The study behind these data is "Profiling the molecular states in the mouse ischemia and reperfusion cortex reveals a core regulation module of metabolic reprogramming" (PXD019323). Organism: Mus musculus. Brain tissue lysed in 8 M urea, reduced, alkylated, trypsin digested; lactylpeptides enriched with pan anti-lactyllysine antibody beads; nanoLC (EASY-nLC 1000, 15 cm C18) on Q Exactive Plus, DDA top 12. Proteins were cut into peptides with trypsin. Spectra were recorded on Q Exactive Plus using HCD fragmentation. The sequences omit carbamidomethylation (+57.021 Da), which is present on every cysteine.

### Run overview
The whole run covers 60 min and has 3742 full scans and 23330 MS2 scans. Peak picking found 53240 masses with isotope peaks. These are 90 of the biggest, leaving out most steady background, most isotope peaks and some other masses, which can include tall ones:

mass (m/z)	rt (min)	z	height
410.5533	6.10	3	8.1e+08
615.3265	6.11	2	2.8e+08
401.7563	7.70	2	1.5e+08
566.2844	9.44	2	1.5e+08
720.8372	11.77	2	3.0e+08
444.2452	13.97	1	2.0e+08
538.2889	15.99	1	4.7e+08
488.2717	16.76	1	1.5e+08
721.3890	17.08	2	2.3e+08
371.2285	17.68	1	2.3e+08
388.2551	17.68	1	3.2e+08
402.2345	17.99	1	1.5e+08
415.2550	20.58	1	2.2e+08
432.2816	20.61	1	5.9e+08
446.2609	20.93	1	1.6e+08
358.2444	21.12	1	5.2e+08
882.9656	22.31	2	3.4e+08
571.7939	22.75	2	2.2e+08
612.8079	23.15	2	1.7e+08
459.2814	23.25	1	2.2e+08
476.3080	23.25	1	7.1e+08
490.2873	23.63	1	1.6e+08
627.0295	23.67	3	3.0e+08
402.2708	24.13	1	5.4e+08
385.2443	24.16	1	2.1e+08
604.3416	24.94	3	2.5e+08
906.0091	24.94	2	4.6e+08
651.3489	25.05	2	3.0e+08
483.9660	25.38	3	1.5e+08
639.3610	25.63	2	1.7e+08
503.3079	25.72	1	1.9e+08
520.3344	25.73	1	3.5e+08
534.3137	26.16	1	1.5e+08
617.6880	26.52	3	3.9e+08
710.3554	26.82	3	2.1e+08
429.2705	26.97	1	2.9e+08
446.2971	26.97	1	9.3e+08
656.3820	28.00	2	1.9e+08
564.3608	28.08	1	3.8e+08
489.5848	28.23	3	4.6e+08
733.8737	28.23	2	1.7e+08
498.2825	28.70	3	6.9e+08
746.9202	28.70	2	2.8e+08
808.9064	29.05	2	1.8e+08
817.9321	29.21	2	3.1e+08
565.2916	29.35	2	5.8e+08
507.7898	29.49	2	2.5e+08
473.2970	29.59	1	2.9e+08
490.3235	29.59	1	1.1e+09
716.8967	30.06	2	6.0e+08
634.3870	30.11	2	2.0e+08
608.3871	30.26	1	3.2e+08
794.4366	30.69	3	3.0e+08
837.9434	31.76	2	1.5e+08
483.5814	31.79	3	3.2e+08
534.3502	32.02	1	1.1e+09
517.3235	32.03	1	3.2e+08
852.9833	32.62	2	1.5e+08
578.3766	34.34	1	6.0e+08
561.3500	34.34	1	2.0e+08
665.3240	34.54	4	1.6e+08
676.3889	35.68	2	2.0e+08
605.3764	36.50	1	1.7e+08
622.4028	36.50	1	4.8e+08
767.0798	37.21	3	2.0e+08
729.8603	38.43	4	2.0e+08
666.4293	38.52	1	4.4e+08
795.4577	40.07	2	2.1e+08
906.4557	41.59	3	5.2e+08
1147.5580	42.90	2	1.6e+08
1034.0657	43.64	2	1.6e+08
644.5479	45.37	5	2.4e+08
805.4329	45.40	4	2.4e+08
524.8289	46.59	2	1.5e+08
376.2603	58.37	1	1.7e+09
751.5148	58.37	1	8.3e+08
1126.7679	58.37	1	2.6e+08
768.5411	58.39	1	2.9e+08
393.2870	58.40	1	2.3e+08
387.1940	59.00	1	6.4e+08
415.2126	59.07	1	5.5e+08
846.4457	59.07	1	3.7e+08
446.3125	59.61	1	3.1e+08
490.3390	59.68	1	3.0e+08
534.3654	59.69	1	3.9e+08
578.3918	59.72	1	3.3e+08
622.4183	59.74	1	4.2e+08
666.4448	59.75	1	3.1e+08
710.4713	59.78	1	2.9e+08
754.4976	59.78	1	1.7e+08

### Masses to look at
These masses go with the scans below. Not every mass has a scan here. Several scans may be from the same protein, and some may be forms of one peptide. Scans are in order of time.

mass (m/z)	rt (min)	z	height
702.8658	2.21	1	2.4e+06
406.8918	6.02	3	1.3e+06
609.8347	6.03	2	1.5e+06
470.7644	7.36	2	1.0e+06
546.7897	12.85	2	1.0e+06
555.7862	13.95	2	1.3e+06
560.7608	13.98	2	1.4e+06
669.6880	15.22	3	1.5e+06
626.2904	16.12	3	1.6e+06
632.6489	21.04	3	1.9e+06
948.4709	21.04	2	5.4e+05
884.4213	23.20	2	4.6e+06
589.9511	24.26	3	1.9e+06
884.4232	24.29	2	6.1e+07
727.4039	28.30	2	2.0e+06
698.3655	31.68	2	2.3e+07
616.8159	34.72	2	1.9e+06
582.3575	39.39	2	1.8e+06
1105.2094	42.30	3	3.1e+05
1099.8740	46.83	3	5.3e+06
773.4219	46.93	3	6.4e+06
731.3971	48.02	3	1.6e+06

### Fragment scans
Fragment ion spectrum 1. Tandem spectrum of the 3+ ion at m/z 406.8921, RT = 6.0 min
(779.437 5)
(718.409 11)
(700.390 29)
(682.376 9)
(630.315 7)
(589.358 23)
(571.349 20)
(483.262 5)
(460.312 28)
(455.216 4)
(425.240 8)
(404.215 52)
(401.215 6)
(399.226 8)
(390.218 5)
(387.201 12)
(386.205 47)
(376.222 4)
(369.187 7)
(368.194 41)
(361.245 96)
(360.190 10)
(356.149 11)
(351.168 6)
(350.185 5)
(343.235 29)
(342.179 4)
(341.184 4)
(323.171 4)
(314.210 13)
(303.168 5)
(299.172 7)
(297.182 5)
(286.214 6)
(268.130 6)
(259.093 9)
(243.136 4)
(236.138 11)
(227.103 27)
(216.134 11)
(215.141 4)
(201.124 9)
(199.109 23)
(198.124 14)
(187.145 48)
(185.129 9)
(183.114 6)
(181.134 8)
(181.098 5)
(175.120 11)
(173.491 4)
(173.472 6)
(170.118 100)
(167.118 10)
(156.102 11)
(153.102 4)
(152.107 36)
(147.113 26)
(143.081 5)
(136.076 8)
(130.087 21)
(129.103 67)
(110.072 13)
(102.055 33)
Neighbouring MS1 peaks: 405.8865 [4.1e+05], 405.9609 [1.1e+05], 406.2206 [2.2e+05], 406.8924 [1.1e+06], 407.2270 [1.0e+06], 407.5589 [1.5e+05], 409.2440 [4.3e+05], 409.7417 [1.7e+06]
ID: KSSTPEEVK[hydroxyisobutyryl]K
Assignment confidence: high
Ions assigned:
y2+: 361.25
y1-H2O+: 129.10
b4+: 404.22
b4-H2O+: 386.21
imm. E: 102.06
y2-H2O+: 343.24
y5-H2O+: 700.39
y3+: 460.31
int(PE): 227.10
y1+: 147.11
b2-NH3+: 199.11
y4+: 589.36
y1-NH3+: 130.09
y4-H2O+: 571.35
b2-H2O+: 198.12
int(VK[hydroxyisobutyryl]): 314.21
b2+: 216.13
y5+: 718.41
int(PEE): 356.15
int(EE): 259.09
y6-H2O++: 399.23
b6+: 630.32
parent-NH3+++: 401.22
int(VK[hydroxyisobutyryl]-CO): 286.21
b5-H2O+: 483.26
b3+: 303.17
b3-H2O++: 143.08
a4+: 376.22
int(PEEV): 455.22

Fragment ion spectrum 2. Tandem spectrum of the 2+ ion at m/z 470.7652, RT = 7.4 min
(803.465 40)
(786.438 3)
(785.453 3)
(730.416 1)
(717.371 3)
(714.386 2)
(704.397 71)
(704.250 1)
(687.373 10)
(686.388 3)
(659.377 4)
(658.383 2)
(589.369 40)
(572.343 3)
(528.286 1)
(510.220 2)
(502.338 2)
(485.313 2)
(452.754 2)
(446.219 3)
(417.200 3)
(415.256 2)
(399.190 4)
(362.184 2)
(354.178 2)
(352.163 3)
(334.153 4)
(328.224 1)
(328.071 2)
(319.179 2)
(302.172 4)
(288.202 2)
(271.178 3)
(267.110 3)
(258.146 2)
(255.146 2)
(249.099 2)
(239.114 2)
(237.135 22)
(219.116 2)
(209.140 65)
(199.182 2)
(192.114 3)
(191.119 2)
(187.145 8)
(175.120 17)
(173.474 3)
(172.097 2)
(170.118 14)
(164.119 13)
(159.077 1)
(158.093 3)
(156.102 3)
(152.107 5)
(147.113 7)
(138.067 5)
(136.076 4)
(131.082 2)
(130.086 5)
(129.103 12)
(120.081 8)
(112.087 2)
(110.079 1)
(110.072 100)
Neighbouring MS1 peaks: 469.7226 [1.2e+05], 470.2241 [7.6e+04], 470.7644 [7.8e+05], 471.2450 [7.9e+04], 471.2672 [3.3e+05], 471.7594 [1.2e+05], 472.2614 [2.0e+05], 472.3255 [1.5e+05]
ID: HVDSK[hydroxyisobutyryl]LR
Assignment confidence: high
Ions assigned:
imm. H: 110.07
y5+: 704.40
a2+: 209.14
y4+: 589.37
y6+: 803.47
b2+: 237.14
y1+: 175.12
y5-NH3+: 687.37
int(DSK[hydroxyisobutyryl]-H2O): 399.19
int(SK[hydroxyisobutyryl]): 302.17
b3-H2O+: 334.15
y5-H2O+: 686.39
y6-NH3+: 786.44
y4-NH3+: 572.34
int(DSK[hydroxyisobutyryl]): 417.20
y6-H2O+: 785.45
y1-NH3+: 158.09
b3+: 352.16
y2-NH3+: 271.18
y2+: 288.20
y3+: 502.34
int(SK[hydroxyisobutyryl]L): 415.26
imm. R-NH3: 112.09
y3-NH3+: 485.31
int(K[hydroxyisobutyryl]L): 328.22

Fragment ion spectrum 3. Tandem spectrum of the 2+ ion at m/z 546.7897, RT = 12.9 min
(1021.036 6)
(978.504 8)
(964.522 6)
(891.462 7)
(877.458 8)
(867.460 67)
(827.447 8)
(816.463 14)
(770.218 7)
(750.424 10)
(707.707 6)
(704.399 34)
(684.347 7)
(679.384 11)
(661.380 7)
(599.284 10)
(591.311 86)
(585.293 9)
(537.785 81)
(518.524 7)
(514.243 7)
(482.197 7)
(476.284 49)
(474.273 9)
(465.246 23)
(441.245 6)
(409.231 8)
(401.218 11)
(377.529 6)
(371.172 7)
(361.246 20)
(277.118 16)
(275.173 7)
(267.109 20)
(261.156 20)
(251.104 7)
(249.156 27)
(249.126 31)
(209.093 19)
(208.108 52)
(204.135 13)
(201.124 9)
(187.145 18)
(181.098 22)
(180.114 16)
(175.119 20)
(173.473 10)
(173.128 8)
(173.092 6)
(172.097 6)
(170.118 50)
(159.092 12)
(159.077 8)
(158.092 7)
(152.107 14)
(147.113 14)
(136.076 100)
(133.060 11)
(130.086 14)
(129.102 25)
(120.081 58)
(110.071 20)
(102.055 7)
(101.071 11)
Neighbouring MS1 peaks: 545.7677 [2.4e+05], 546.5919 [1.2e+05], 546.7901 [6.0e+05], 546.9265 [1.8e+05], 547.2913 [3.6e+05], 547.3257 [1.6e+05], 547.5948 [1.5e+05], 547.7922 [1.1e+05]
ID: QPYIDSK[hydroxyisobutyryl]R
Assignment confidence: high
Ions assigned:
imm. Y: 136.08
y4+: 591.31
parent-H2O++: 537.79
y6+: 867.46
b2-H2O+: 208.11
y3+: 476.28
y5+: 704.40
y1+: 175.12
b2-NH3+: 209.09
a1+: 101.07
b5-H2O+: 599.28
b3-H2O+: 371.17
y1-NH3+: 158.09
y7+: 964.52

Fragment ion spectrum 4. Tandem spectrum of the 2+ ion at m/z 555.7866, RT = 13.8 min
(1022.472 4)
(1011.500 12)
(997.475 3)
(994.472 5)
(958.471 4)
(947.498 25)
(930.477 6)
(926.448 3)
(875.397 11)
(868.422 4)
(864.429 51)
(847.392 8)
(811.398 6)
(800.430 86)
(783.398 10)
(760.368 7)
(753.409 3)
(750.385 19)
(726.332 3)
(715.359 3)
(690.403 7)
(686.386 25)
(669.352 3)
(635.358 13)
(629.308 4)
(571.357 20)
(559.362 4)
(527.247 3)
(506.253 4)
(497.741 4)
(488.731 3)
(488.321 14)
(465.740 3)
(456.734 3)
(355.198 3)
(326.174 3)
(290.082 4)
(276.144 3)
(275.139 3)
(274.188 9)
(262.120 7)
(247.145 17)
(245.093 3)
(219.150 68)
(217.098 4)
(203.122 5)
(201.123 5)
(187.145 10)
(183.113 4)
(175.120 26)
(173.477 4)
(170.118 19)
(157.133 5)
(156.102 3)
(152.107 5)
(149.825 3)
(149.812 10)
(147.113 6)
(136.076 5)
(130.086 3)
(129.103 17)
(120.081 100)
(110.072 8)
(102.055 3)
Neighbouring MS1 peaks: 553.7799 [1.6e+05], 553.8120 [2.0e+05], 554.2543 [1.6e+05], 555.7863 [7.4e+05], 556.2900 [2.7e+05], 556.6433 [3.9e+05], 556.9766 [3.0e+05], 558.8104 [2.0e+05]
ID: VFNDM[Oxidation]K[hydroxyisobutyryl]VR
Assignment confidence: high
Ions assigned:
imm. F: 120.08
y6-CH4SO+: 800.43
a2+: 219.15
y6+: 864.43
y1+: 175.12
y7-CH4SO+: 947.50
y5-CH4SO+: 686.39
y4-CH4SO+: 571.36
y5+: 750.39
b2+: 247.15
y3+: 488.32
y4+: 635.36
y7+: 1011.50
y2+: 274.19
int(FN): 262.12
y7-NH3+: 994.47
y7++: 506.25
y7-NH3++: 497.74

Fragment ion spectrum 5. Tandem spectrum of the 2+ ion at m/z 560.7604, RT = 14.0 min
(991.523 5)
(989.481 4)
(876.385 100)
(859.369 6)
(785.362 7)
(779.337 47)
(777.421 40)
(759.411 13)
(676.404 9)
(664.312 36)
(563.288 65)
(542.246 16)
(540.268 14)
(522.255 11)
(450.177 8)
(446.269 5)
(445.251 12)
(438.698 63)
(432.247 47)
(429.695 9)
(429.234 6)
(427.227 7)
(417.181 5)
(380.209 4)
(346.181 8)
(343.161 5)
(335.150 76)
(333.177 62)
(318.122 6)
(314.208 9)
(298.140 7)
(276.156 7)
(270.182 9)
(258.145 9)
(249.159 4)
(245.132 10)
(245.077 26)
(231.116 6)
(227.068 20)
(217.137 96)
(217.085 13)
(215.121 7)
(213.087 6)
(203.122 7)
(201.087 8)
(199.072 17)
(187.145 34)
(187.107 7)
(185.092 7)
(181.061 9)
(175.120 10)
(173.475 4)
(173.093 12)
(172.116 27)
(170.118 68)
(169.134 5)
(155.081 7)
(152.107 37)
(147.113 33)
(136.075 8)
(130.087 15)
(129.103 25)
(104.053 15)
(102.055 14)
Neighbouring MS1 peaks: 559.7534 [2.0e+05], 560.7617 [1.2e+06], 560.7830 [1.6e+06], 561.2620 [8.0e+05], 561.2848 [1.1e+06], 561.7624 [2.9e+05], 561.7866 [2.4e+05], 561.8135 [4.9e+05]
ID: MLPDK[hydroxyisobutyryl]DCR
Assignment confidence: high
Ions assigned:
y6+: 876.39
a2+: 217.14
y2+: 335.15
y6++: 438.70
y5+: 779.34
y4+: 664.31
int(PDK[hydroxyisobutyryl]D): 542.25
imm. M: 104.05
b2+: 245.13
y1+: 175.12
y6-H2O++: 429.70
y3+: 450.18
y2-NH3+: 318.12
y6-NH3+: 859.37
y7+: 989.48

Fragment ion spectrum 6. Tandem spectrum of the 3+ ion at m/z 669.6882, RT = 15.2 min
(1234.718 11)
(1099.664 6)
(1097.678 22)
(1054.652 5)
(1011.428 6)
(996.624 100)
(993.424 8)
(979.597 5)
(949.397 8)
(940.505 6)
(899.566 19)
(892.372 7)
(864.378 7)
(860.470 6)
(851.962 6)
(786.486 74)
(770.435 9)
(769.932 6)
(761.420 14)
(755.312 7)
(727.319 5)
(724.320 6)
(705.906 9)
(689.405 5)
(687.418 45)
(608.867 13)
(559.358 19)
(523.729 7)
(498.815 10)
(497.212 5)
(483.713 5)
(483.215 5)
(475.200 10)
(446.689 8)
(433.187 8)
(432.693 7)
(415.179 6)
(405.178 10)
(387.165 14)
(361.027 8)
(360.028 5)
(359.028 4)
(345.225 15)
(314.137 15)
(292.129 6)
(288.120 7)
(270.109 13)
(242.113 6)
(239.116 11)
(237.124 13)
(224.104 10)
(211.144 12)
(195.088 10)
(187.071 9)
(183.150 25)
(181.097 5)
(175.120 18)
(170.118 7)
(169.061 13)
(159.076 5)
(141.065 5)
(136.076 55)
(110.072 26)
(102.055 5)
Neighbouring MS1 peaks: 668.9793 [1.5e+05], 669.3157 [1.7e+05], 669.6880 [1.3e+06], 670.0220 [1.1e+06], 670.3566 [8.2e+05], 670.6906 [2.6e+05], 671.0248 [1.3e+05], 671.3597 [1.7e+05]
ID: EGTYQGHHTPIVQK[hydroxyisobutyryl]GLR
Assignment confidence: high
Ions assigned:
y8+: 996.62
y6+: 786.49
imm. Y: 136.08
y5+: 687.42
imm. H: 110.07
int(PI-CO): 183.15
y9+: 1097.68
y7+: 899.57
y4+: 559.36
y1+: 175.12
y3+: 345.23
b7++: 387.17
b2-H2O+: 169.06
y10-H2O++: 608.87
b3-H2O+: 270.11
int(PI): 211.14
int(HT): 239.12
int(GH): 195.09
y8++: 498.82
y12-H2O++: 705.91
y13-H2O++ iso1: 770.44
b2+: 187.07
b8-H2O++: 446.69
b9-H2O+: 993.42
b7-H2O+: 755.31
b8-H2O+: 892.37
b3+: 288.12
int(YQ): 292.13
y14-NH3++: 851.96
y13-H2O++: 769.93
y14++: 860.47
b9+: 1011.43
b9-H2O++: 497.21
a2+: 159.08
y8-NH3+: 979.60
a1+: 102.06

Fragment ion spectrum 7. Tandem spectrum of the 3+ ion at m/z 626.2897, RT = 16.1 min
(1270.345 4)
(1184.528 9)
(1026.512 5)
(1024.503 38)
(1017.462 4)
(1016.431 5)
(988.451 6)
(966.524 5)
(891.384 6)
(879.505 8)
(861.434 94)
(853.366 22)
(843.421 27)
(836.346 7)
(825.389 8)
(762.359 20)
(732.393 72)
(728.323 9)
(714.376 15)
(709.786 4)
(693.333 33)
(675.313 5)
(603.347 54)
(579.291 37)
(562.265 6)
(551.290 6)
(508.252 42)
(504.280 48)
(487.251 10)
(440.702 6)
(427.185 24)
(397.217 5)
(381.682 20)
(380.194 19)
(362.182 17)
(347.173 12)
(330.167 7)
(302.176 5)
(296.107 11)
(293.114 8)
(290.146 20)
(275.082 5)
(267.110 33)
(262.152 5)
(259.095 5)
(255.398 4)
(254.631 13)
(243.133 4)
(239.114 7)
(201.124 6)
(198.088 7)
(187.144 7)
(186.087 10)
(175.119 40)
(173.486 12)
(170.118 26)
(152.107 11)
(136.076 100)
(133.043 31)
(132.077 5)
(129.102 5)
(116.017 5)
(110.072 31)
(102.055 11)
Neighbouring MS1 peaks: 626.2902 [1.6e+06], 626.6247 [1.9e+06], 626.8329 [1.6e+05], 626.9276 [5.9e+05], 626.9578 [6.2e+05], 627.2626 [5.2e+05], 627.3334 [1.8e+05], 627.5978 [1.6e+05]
ID: HELQANCYEEVK[hydroxyisobutyryl]DR
Assignment confidence: high
Ions assigned:
imm. Y: 136.08
y6+: 861.43
y5+: 732.39
y4+: 603.35
y3+: 504.28
b4+: 508.25
y1+: 175.12
y7+: 1024.50
b5+: 579.29
b2+: 267.11
b6+: 693.33
imm. H: 110.07
imm. C(cam): 133.04
y6-H2O+: 843.42
b7++: 427.19
b7+: 853.37
y2+: 290.15
b3+: 380.19
b3-H2O+: 362.18
y5-H2O+: 714.38
b4++: 254.63
b6++: 347.17
imm. E: 102.06
int(AN): 186.09
y3-NH3+: 487.25
y8+: 1184.53
int(YE): 293.11
int(K[hydroxyisobutyryl]D): 330.17
b7-NH3+: 836.35
a2+: 239.11
b5-NH3+: 562.27
b8+: 1016.43
y4++: 302.18
int(EE): 259.10
int(NC): 275.08
int(EL): 243.13

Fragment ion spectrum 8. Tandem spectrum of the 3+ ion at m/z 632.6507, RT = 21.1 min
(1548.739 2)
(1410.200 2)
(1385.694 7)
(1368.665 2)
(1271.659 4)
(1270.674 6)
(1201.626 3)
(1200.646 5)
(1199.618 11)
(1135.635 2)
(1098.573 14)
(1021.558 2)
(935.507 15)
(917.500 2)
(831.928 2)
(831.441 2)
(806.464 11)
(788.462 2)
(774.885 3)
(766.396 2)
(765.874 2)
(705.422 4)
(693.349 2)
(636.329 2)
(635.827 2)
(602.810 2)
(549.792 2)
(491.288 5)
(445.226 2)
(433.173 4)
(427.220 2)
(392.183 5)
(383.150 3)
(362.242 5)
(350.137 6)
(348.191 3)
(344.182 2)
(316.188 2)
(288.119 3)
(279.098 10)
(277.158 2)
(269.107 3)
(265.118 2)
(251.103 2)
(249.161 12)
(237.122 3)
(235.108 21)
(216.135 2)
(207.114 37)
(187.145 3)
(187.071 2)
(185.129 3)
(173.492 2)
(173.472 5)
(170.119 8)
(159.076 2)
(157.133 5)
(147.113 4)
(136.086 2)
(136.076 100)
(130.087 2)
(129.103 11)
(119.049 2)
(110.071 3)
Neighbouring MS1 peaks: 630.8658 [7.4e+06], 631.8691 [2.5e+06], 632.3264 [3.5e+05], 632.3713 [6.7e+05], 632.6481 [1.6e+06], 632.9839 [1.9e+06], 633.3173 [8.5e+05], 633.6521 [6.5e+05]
ID: YALYDATYETK[hydroxyisobutyryl]ESKK
Assignment confidence: high
Ions assigned:
imm. Y: 136.08
a2+: 207.11
b2+: 235.11
y7+: 935.51
y8+: 1098.57
int(LY-CO): 249.16
y9+: 1199.62
y6+: 806.46
y1-H2O+: 129.10
int(YD): 279.10
y11+: 1385.69
int(YDA): 350.14
y10+: 1270.67
int(LYD): 392.18
y4+: 491.29
y3+: 362.24
int(AL-CO): 157.13
y5+: 705.42
y1+: 147.11
y12++: 774.89
int(TY-CO): 237.12
int(AL): 185.13
int(DAT): 288.12
b3+: 348.19
int(DA-CO): 159.08
y1-NH3+: 130.09
y11++: 693.35
int(TK[hydroxyisobutyryl]): 316.19
y7-H2O+: 917.50
int(YD-CO): 251.10
int(DA): 187.07
y10++ iso1: 636.33
y8++: 549.79
int(SK): 216.14
y12+: 1548.74
int(K[hydroxyisobutyryl]E): 344.18
y12-H2O++: 765.87
y10++: 635.83
y11-NH3+: 1368.67
int(TY): 265.12
int(LY): 277.16
y6-H2O+: 788.46

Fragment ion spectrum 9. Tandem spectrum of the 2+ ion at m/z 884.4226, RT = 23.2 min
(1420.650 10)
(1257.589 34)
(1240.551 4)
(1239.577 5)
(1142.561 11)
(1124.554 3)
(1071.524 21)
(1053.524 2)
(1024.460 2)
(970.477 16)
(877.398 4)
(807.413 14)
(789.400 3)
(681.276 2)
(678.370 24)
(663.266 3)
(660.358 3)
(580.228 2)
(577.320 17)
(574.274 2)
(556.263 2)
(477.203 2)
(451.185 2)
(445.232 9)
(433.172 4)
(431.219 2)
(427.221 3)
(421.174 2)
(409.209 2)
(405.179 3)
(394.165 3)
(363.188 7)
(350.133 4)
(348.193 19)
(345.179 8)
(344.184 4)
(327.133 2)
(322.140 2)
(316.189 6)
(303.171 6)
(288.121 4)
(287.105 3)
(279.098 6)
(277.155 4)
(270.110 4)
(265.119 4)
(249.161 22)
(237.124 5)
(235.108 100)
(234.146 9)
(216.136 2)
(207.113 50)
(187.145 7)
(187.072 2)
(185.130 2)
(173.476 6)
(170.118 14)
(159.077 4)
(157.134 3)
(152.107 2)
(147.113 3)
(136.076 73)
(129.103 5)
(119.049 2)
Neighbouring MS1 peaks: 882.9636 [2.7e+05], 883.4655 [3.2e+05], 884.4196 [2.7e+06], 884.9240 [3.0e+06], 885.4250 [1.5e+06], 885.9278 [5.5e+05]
Relative to scan 8, the neutral mass is about 128.10 Da lighter. Shared peaks include scan 8's b2+, b3+ and y1+. Shifted by that mass: scan 8's y3+ to 234.15 (y2+ here), y4+ to 363.19 (y3+ here), y5+ to 577.32 (y4+ here), y6+ to 678.37 (y5+ here), y7+ to 807.41 (y6+ here).
ID: YALYDATYETK[hydroxyisobutyryl]ESK
Assignment confidence: high
Ions assigned:
b2+: 235.11
imm. Y: 136.08
a2+: 207.11
y10+: 1257.59
y5+: 678.37
int(LY-CO): 249.16
y8+: 1071.52
b3+: 348.19
y4+: 577.32
y7+: 970.48
y6+: 807.41
y9+: 1142.56
y11+: 1420.65
y2+: 234.15
int(ETK[hydroxyisobutyryl]): 445.23
y3-H2O+: 345.18
y3+: 363.19
int(TK[hydroxyisobutyryl]): 316.19
int(YD): 279.10
y10-H2O+: 1239.58
y1-H2O+: 129.10
int(TY-CO): 237.12
y10-NH3+: 1240.55
int(DAT-H2O): 270.11
int(YDA): 350.13
int(LY): 277.16
int(DA-CO): 159.08
int(TY): 265.12
int(K[hydroxyisobutyryl]E): 344.18
int(DAT): 288.12
int(ETK[hydroxyisobutyryl]-H2O): 427.22
y5-H2O+: 660.36
y6-H2O+: 789.40
int(TYE): 394.17
y1+: 147.11
y9-H2O+: 1124.55
int(AL-CO): 157.13
int(DA): 187.07
int(AL): 185.13
int(YDAT): 451.19
int(ETK[hydroxyisobutyryl]E): 574.27
y2-H2O+: 216.14

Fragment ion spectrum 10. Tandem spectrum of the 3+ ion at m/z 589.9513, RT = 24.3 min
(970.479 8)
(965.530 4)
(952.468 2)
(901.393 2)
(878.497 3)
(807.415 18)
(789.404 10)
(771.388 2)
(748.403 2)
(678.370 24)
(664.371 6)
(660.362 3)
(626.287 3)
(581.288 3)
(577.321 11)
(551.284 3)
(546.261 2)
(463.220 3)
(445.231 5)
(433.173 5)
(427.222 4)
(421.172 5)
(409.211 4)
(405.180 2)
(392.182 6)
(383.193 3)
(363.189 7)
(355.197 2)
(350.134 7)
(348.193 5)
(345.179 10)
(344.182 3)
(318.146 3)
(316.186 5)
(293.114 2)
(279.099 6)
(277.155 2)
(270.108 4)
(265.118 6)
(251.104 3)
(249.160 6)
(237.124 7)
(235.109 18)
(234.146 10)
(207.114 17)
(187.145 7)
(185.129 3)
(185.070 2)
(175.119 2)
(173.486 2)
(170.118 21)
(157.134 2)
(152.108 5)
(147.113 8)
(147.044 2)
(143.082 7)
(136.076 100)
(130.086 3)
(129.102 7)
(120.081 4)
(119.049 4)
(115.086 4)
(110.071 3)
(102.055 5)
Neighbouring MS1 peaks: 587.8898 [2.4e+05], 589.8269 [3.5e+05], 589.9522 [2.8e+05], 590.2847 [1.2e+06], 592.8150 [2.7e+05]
Same neutral mass as scan 9, at another charge. Shared peaks include that scan's b3+, y1+, y2+, y3+, y4+, y5+, y6+ and y7+.
ID: YALYDATYETK[hydroxyisobutyryl]ESK
Assignment confidence: high
Ions assigned:
imm. Y: 136.08
y5+: 678.37
b2+: 235.11
y6+: 807.42
a2+: 207.11
y4+: 577.32
y6-H2O+: 789.40
y2+: 234.15
y3-H2O+: 345.18
y1+: 147.11
y7+: 970.48
y3+: 363.19
int(TY-CO): 237.12
y1-H2O+: 129.10
int(YDA): 350.13
int(TY): 265.12
int(YD): 279.10
int(LYD): 392.18
int(LY-CO): 249.16
int(TK[hydroxyisobutyryl]): 316.19
int(ETK[hydroxyisobutyryl]): 445.23
imm. E: 102.06
b3+: 348.19
int(ETK[hydroxyisobutyryl]-H2O): 427.22
y1-NH3+: 130.09
b5+: 626.29
int(ALYD): 463.22
y5-H2O+: 660.36
int(K[hydroxyisobutyryl]E): 344.18
int(YD-CO): 251.10
int(AL): 185.13
int(YE): 293.11
int(AL-CO): 157.13
int(LY): 277.16
y7-H2O+: 952.47

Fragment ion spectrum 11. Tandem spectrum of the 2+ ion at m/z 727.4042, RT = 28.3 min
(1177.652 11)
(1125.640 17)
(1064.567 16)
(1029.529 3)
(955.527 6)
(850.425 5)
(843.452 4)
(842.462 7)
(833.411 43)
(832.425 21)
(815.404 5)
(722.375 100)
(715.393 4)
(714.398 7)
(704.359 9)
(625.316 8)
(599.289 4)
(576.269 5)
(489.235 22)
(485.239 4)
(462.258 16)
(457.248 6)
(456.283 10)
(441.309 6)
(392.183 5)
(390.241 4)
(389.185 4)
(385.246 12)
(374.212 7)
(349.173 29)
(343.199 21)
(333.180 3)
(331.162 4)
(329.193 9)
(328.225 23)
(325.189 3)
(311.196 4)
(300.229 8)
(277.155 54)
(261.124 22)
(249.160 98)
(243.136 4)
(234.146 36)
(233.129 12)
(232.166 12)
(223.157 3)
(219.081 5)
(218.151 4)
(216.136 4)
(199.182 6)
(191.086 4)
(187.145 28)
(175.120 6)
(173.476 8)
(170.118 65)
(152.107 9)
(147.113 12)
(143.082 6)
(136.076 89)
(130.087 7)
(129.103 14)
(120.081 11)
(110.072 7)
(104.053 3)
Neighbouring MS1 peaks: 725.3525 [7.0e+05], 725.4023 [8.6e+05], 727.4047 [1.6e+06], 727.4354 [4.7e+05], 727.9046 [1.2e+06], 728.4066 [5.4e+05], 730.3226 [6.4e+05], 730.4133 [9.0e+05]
ID: YLLK[hydroxyisobutyryl]QPYIDSK
Assignment confidence: high
Ions assigned:
y6+: 722.38
a2+: 249.16
imm. Y: 136.08
b2+: 277.16
y7-NH3+: 833.41
y2+: 234.15
y3+: 349.17
int(LK[hydroxyisobutyryl]): 328.23
int(PYID): 489.24
int(PY): 261.12
y7-H2O+: 832.43
int(K[hydroxyisobutyryl]Q): 343.20
y8+: 1064.57
y4+: 462.26
y1-H2O+: 129.10
int(PY-CO): 233.13
y1+: 147.11
y9+: 1177.65
int(LK[hydroxyisobutyryl]Q): 456.28
y6-H2O+: 704.36
int(LK[hydroxyisobutyryl]-CO): 300.23
y5+: 625.32
y1-NH3+: 130.09
int(PYI): 374.21
int(LLK[hydroxyisobutyryl]): 441.31
int(YID): 392.18
int(PYIDS): 576.27
b3+: 390.24
y2-H2O+: 216.14
y3-H2O+: 331.16
int(QPY): 389.19

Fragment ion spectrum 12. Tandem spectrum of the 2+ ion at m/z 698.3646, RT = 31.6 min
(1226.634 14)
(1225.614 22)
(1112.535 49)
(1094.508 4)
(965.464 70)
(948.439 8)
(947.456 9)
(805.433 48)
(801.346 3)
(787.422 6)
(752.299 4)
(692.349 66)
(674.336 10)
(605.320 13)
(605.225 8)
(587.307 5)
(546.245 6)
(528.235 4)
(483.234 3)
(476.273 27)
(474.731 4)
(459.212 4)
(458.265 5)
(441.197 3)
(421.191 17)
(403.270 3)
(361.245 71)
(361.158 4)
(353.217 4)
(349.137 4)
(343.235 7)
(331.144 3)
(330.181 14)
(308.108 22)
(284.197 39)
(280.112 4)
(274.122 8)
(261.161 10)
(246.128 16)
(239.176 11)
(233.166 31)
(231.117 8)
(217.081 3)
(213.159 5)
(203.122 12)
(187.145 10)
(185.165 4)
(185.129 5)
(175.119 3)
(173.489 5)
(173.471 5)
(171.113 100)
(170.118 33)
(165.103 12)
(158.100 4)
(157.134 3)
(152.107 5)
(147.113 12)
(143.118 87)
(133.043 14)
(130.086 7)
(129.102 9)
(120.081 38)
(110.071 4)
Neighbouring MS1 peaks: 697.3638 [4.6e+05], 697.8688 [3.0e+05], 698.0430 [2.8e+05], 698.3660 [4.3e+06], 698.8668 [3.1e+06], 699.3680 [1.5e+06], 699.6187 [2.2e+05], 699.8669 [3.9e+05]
ID: AVLFCLSEDK[hydroxyisobutyryl]K
Assignment confidence: high
Ions assigned:
b2+: 171.11
a2+: 143.12
y2+: 361.25
y7+: 965.46
y5+: 692.35
y8+: 1112.54
y6+: 805.43
b3+: 284.20
imm. F: 120.08
int(LF-CO): 233.17
y3+: 476.27
y9+: 1225.61
int(FC): 308.11
int(LFC): 421.19
int(CL-CO): 246.13
imm. C(cam): 133.04
y4+: 605.32
y1+: 147.11
int(LF): 261.16
y5-H2O+: 674.34
y7-H2O+: 947.46
y1-H2O+: 129.10
y7-NH3+: 948.44
int(CL): 274.12
y1-NH3+: 130.09
y2-H2O+: 343.24
y6-H2O+: 787.42
int(SEDK[hydroxyisobutyryl]): 546.25
y4-H2O+: 587.31
int(VL): 213.16
y3-H2O+: 458.27
int(CLS): 361.16
int(FC-CO): 280.11
int(VL-CO): 185.17
int(EDK[hydroxyisobutyryl]): 459.21
int(EDK[hydroxyisobutyryl]-H2O): 441.20
y7++: 483.23
int(SE): 217.08

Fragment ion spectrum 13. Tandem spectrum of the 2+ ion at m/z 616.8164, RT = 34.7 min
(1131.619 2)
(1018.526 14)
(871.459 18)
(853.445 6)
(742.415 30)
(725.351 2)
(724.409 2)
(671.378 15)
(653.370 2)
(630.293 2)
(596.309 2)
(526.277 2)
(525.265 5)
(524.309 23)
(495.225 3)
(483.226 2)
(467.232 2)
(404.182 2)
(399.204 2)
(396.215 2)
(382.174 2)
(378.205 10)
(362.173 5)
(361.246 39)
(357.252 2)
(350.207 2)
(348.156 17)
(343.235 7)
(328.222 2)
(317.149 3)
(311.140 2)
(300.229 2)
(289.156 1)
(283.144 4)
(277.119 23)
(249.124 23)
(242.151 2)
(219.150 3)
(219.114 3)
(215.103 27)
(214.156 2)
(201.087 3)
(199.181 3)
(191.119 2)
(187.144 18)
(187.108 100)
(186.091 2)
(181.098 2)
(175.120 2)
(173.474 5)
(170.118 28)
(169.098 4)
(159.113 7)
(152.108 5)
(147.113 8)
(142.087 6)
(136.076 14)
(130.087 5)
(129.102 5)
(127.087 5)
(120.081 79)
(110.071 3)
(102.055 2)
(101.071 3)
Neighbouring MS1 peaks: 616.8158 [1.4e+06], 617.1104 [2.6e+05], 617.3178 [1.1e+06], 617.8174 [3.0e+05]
ID: DVFEAFYK[hydroxyisobutyryl]K
Assignment confidence: high
Ions assigned:
a2+: 187.11
imm. F: 120.08
y2+: 361.25
y5+: 742.42
b2+: 215.10
int(FE-CO): 249.12
int(FE): 277.12
y3+: 524.31
y6+: 871.46
int(FEA): 348.16
y4+: 671.38
y7+: 1018.53
imm. Y: 136.08
int(YK[hydroxyisobutyryl]): 378.21
y1+: 147.11
y2-H2O+: 343.24
y6-H2O+: 853.45
b3+: 362.17
y1-H2O+: 129.10
y1-NH3+: 130.09
int(FY-CO): 283.14
int(EA): 201.09
int(AF): 219.11
int(FEAF): 495.23
int(AF-CO): 191.12
int(YK[hydroxyisobutyryl]-CO): 350.21
int(AFYK[hydroxyisobutyryl]): 596.31
int(AFY): 382.17
y4-H2O+: 653.37
imm. E: 102.06
int(FY): 311.14

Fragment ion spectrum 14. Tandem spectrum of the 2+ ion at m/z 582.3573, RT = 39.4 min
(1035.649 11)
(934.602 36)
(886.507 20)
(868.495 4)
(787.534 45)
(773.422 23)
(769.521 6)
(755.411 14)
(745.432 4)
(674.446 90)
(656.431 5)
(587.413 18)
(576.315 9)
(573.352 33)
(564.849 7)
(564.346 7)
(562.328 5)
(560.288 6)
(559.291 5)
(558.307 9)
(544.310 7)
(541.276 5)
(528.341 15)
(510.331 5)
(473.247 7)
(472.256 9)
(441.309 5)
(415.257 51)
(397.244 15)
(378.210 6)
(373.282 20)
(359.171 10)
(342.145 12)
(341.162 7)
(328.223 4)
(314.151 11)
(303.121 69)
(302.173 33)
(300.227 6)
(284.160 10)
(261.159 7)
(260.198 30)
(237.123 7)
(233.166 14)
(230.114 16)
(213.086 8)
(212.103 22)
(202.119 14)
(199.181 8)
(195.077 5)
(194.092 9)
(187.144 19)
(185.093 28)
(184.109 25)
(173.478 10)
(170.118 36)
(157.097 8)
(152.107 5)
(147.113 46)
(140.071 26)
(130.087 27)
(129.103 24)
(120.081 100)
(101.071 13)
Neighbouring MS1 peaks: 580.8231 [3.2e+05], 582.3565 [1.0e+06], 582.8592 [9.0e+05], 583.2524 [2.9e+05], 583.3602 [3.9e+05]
ID: QTFLSK[hydroxyisobutyryl]LIK
Assignment confidence: high
Ions assigned:
imm. F: 120.08
y5+: 674.45
int(LSK[hydroxyisobutyryl]): 415.26
y1+: 147.11
y6+: 787.53
y7+: 934.60
parent-H2O++: 573.35
int(SK[hydroxyisobutyryl]): 302.17
y2+: 260.20
y1-NH3+: 130.09
y1-H2O+: 129.10
b6-H2O+: 773.42
b2-H2O+: 212.10
b7-H2O+: 886.51
y3+: 373.28
y4+: 587.41
b2+: 230.11
int(LSK[hydroxyisobutyryl]-H2O): 397.24
int(LSK[hydroxyisobutyryl]L): 528.34
int(FL-CO): 233.17
a2+: 202.12
a1+: 101.07
y8+: 1035.65
int(SK[hydroxyisobutyryl]-H2O): 284.16
b3-H2O+: 359.17
b4-H2O+: 472.26
b2-NH3+: 213.09
int(FL): 261.16
y6-H2O+: 769.52
int(K[hydroxyisobutyryl]L-CO): 300.23
int(K[hydroxyisobutyryl]LI): 441.31
int(FLSK[hydroxyisobutyryl]): 562.33
y5-H2O+: 656.43
b5-H2O+: 559.29
int(K[hydroxyisobutyryl]L): 328.22

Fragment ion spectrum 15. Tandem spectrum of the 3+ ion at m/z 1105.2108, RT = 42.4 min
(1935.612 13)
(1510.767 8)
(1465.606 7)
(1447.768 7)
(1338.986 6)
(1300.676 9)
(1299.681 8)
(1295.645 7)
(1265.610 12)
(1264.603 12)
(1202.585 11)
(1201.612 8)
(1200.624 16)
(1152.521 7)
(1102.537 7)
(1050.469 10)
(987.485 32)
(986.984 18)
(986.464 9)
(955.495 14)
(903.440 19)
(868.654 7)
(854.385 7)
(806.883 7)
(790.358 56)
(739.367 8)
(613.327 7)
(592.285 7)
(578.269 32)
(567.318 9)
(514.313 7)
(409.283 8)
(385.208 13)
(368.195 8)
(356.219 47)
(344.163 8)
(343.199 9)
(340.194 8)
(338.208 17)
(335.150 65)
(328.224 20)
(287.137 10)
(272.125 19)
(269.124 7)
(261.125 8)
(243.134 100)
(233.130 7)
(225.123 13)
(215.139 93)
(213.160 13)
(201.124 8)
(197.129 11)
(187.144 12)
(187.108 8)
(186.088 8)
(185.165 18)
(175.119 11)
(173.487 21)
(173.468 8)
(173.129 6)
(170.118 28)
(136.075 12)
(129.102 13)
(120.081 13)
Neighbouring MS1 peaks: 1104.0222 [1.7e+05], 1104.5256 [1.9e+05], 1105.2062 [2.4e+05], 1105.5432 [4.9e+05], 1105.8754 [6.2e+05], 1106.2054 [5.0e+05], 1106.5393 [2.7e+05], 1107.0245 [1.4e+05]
ID: EILVGDVGQTVDDPYTTFVK[hydroxyisobutyryl]M[Oxidation]LPDKDCR
Assignment confidence: low
Ions assigned:
b2+: 243.13
a2+: 215.14
y2+: 335.15
y6+: 790.36
b3+: 356.22
y4+: 578.27
y15++ iso1: 987.49
a3+: 328.22
y7+: 903.44
int(VGD): 272.13
int(LV-CO): 185.17
y15++: 986.98
b3-H2O+: 338.21
b2-H2O+: 225.12
imm. F: 120.08
int(LV): 213.16
int(LVGD): 385.21
imm. Y: 136.08
y9+ iso1: 1265.61
y9+: 1264.60
y1+: 175.12
y8+: 1050.47
int(GQT): 287.14
y10-CH4SO+ iso1: 1300.68
int(TV): 201.12
int(PY): 261.13
int(GQ): 186.09
y11+: 1510.77
y10-CH4SO+: 1299.68
int(GQT-H2O): 269.12
int(PY-CO): 233.13
int(TV-CO): 173.13

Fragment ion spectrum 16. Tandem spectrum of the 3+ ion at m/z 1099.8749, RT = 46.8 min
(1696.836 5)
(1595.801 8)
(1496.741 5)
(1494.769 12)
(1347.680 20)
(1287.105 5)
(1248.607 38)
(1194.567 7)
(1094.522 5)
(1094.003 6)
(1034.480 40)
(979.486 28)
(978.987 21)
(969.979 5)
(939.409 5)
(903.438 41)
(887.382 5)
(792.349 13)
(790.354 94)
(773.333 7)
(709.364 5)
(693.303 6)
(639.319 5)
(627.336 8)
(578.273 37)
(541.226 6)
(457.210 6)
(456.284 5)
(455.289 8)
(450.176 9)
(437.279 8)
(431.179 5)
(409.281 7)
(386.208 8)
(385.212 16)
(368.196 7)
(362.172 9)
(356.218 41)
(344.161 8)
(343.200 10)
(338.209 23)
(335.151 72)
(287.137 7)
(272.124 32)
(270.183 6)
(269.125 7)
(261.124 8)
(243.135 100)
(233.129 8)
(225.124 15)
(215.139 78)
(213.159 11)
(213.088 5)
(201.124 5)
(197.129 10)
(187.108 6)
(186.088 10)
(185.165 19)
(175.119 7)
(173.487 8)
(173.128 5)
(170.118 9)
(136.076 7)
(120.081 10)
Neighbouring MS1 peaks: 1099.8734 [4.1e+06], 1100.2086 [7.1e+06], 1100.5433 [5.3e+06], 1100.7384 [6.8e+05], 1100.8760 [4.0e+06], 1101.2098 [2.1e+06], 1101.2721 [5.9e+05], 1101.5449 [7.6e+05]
Compared with scan 5, this peptide measures about 2177.10 Da heavier. Recurring here: scan 5's y1+, y2+ and y3+.
ID: EILVGDVGQTVDDPYTTFVK[hydroxyisobutyryl]MLPDKDCR
Assignment confidence: high
Ions assigned:
b2+: 243.14
y6+: 790.35
a2+: 215.14
y2+: 335.15
b3+: 356.22
y7+: 903.44
y8+: 1034.48
y9+: 1248.61
y4+: 578.27
int(VGD): 272.12
y15++ iso1: 979.49
b3-H2O+: 338.21
y15++: 978.99
y10+: 1347.68
int(LV-CO): 185.17
int(LVGD): 385.21
b2-H2O+: 225.12
y11+: 1494.77
int(LV): 213.16
imm. F: 120.08
int(GQ): 186.09
int(PYT): 362.17
y3+: 450.18
int(PYT-H2O): 344.16
b4-H2O+: 437.28
y12+: 1595.80
b4+: 455.29
int(PY-CO): 233.13
b6+: 627.34
int(PY): 261.12
int(GQT-H2O): 269.13
y6-NH3+: 773.33
int(GQT): 287.14
y1+: 175.12
imm. Y: 136.08
int(LVG): 270.18
y5+: 693.30
y17++: 1094.00
int(MLPD): 457.21
y13+: 1696.84
y15-H2O++: 969.98
int(TVDD): 431.18
int(TV): 201.12
int(TV-CO): 173.13
int(DP): 213.09

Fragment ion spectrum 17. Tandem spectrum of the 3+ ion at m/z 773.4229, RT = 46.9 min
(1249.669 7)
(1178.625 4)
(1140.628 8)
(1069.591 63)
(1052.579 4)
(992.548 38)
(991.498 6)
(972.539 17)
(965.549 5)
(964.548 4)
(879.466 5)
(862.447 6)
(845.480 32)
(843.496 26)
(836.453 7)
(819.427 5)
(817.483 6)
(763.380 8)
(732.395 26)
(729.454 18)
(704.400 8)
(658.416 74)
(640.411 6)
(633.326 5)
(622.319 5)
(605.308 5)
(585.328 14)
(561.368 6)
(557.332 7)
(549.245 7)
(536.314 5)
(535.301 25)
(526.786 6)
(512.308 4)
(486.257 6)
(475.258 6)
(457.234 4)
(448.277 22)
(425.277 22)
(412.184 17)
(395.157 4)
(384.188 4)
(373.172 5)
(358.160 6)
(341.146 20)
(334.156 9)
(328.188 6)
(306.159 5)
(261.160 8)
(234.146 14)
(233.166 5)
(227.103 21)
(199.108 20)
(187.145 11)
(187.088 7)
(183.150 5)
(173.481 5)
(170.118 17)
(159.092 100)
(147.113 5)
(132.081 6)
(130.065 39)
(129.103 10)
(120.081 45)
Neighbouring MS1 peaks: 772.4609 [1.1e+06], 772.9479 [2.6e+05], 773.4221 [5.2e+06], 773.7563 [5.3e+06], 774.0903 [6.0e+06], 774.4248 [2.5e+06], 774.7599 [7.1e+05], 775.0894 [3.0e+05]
ID: KEDLVFIFWAPENAPLK[hydroxyisobutyryl]SK
Assignment confidence: high
Ions assigned:
imm. W: 159.09
y5+: 658.42
y9+: 1069.59
imm. F: 120.08
b8+: 992.55
b7+: 845.48
y7+: 843.50
b6+: 732.40
y9++: 535.30
y3+: 448.28
int(PLK[hydroxyisobutyryl]): 425.28
int(PE): 227.10
int(PE-CO): 199.11
int(PEN): 341.15
y6+: 729.45
int(APEN): 412.18
y8+: 972.54
b5+: 585.33
y2+: 234.15
y1-H2O+: 129.10
int(FW): 334.16
y10+: 1140.63
int(FI): 261.16
a6+: 704.40
a5+: 557.33
b3++: 187.09
b10+: 1249.67
y4+: 561.37
int(DLVF): 475.26
int(EDL): 358.16
int(DLV): 328.19
a7+: 817.48
y5-H2O+: 640.41
b4+: 486.26
y9-NH3++: 526.79
int(FI-CO): 233.17
int(FW-CO): 306.16
b3+: 373.17
y1+: 147.11
int(PENAPL): 622.32
y16-H2O++: 964.55
int(EDLV): 457.23
int(PLK[hydroxyisobutyryl]S): 512.31
b9+: 1178.63

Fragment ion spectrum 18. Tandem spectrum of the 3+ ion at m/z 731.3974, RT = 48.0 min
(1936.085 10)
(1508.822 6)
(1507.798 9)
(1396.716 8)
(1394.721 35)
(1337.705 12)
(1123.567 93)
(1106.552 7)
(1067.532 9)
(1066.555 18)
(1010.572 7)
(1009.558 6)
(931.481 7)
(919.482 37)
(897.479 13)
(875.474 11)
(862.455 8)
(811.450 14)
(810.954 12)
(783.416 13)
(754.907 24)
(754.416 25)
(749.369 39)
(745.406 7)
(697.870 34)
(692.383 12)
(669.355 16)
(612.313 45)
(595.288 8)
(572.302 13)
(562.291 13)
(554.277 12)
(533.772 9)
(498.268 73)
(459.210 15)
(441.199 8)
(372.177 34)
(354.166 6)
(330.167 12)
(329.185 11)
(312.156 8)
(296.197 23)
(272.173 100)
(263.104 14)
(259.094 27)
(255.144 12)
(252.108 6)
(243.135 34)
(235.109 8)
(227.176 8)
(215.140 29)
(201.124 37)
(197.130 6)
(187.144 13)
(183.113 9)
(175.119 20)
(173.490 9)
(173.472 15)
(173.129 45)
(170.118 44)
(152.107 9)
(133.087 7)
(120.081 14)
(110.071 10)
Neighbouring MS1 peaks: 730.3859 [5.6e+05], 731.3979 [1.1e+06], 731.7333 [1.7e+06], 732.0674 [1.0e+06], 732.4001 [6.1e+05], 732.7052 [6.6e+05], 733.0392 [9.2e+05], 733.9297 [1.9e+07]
ID: LSLEELLGK[hydroxyisobutyryl]GFGLHNPEPR
Assignment confidence: high
Ions assigned:
y2+: 272.17
y10+: 1123.57
y4+: 498.27
y5+: 612.31
a2+: 173.13
y6+: 749.37
y8+: 919.48
b2+: 201.12
y12+: 1394.72
int(LEE): 372.18
y12++: 697.87
int(LE): 243.14
int(LE-CO): 215.14
int(EE): 259.09
y13++: 754.42
b3-H2O+: 296.20
y1+: 175.12
y9+: 1066.56
y11++: 669.36
int(SLEE): 459.21
y14++ iso1: 811.45
imm. F: 120.08
b5+: 572.30
y10++: 562.29
y11+: 1337.71
y14++: 810.95
int(SLE): 330.17
y2-NH3+: 255.14
b5-H2O+: 554.28
y15++: 875.47
int(GK[hydroxyisobutyryl]G): 329.19
imm. H: 110.07
y13+: 1507.80
b2-H2O+: 183.11
y9++: 533.77
y7+: 862.46
int(LL): 227.18
int(SLE-H2O): 312.16
y5-NH3+: 595.29
y10-NH3+: 1106.55
y16-NH3++: 931.48
y13-H2O++: 745.41
b18++: 1009.56
int(LEE-H2O): 354.17

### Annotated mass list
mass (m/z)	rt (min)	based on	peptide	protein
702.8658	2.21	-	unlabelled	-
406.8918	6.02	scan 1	KSSTPEEVK[hydroxyisobutyryl]K	Cfl1
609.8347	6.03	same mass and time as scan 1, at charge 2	KSSTPEEVK[hydroxyisobutyryl]K	Cfl1
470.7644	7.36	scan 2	HVDSK[hydroxyisobutyryl]LR	Cul4a
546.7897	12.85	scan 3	QPYIDSK[hydroxyisobutyryl]R	Dpp10
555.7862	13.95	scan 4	VFNDM[Oxidation]K[hydroxyisobutyryl]VR	Cfl1 (or a close relative)
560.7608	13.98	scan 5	MLPDK[hydroxyisobutyryl]DCR	Cfl1
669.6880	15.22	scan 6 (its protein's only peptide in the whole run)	EGTYQGHHTPIVQK[hydroxyisobutyryl]GLR	mt-Co3 (rests on one peptide)
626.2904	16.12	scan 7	HELQANCYEEVK[hydroxyisobutyryl]DR	Cfl1
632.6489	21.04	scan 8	YALYDATYETK[hydroxyisobutyryl]ESKK	Cfl1 (or a close relative)
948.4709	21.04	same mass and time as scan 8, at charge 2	YALYDATYETK[hydroxyisobutyryl]ESKK	Cfl1 (or a close relative)
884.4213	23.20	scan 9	YALYDATYETK[hydroxyisobutyryl]ESK	Cfl1 (or a close relative)
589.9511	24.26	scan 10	YALYDATYETK[hydroxyisobutyryl]ESK	Cfl1 (or a close relative)
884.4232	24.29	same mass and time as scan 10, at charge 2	YALYDATYETK[hydroxyisobutyryl]ESK	Cfl1 (or a close relative)
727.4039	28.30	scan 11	YLLK[hydroxyisobutyryl]QPYIDSK	Dpp10
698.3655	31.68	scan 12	AVLFCLSEDK[hydroxyisobutyryl]K	Cfl1
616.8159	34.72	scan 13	DVFEAFYK[hydroxyisobutyryl]K	Cul4a (or a close relative)
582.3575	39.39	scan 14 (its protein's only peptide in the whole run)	QTFLSK[hydroxyisobutyryl]LIK	Exoc5 (rests on one peptide)
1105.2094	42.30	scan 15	EILVGDVGQTVDDPYTTFVK[hydroxyisobutyryl]M[Oxidation]LPDKDCR (only a guess)	Cfl1, if the peptide is right
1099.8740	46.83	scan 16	EILVGDVGQTVDDPYTTFVK[hydroxyisobutyryl]MLPDKDCR	Cfl1
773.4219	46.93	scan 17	KEDLVFIFWAPENAPLK[hydroxyisobutyryl]SK	Cfl1
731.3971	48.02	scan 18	LSLEELLGK[hydroxyisobutyryl]GFGLHNPEPR	Dpp10

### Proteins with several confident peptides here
- Scans 1, 4, 5, 7, 8, 9, 10, 12, 16 and 17: 9 peptides of Cofilin-1 (Cfl1, P18760). These scans cover residues 14-31, 35-45, 54-114 and 133-146 of its 166 residues. 3 of the peptides could also come from a close relative. Scan 15 may belong here too.
- Scans 2 and 13: 2 peptides of Cullin-4A (Cul4a, Q3TCH7). These scans cover residues 412-418 and 447-455 of its 759 residues. 1 of the peptides could also come from a close relative.
- Scans 3, 11 and 18: 3 peptides of Inactive dipeptidyl peptidase 10 (Dpp10, Q6NXK7). These scans cover residues 70-88 and 634-645 of its 797 residues.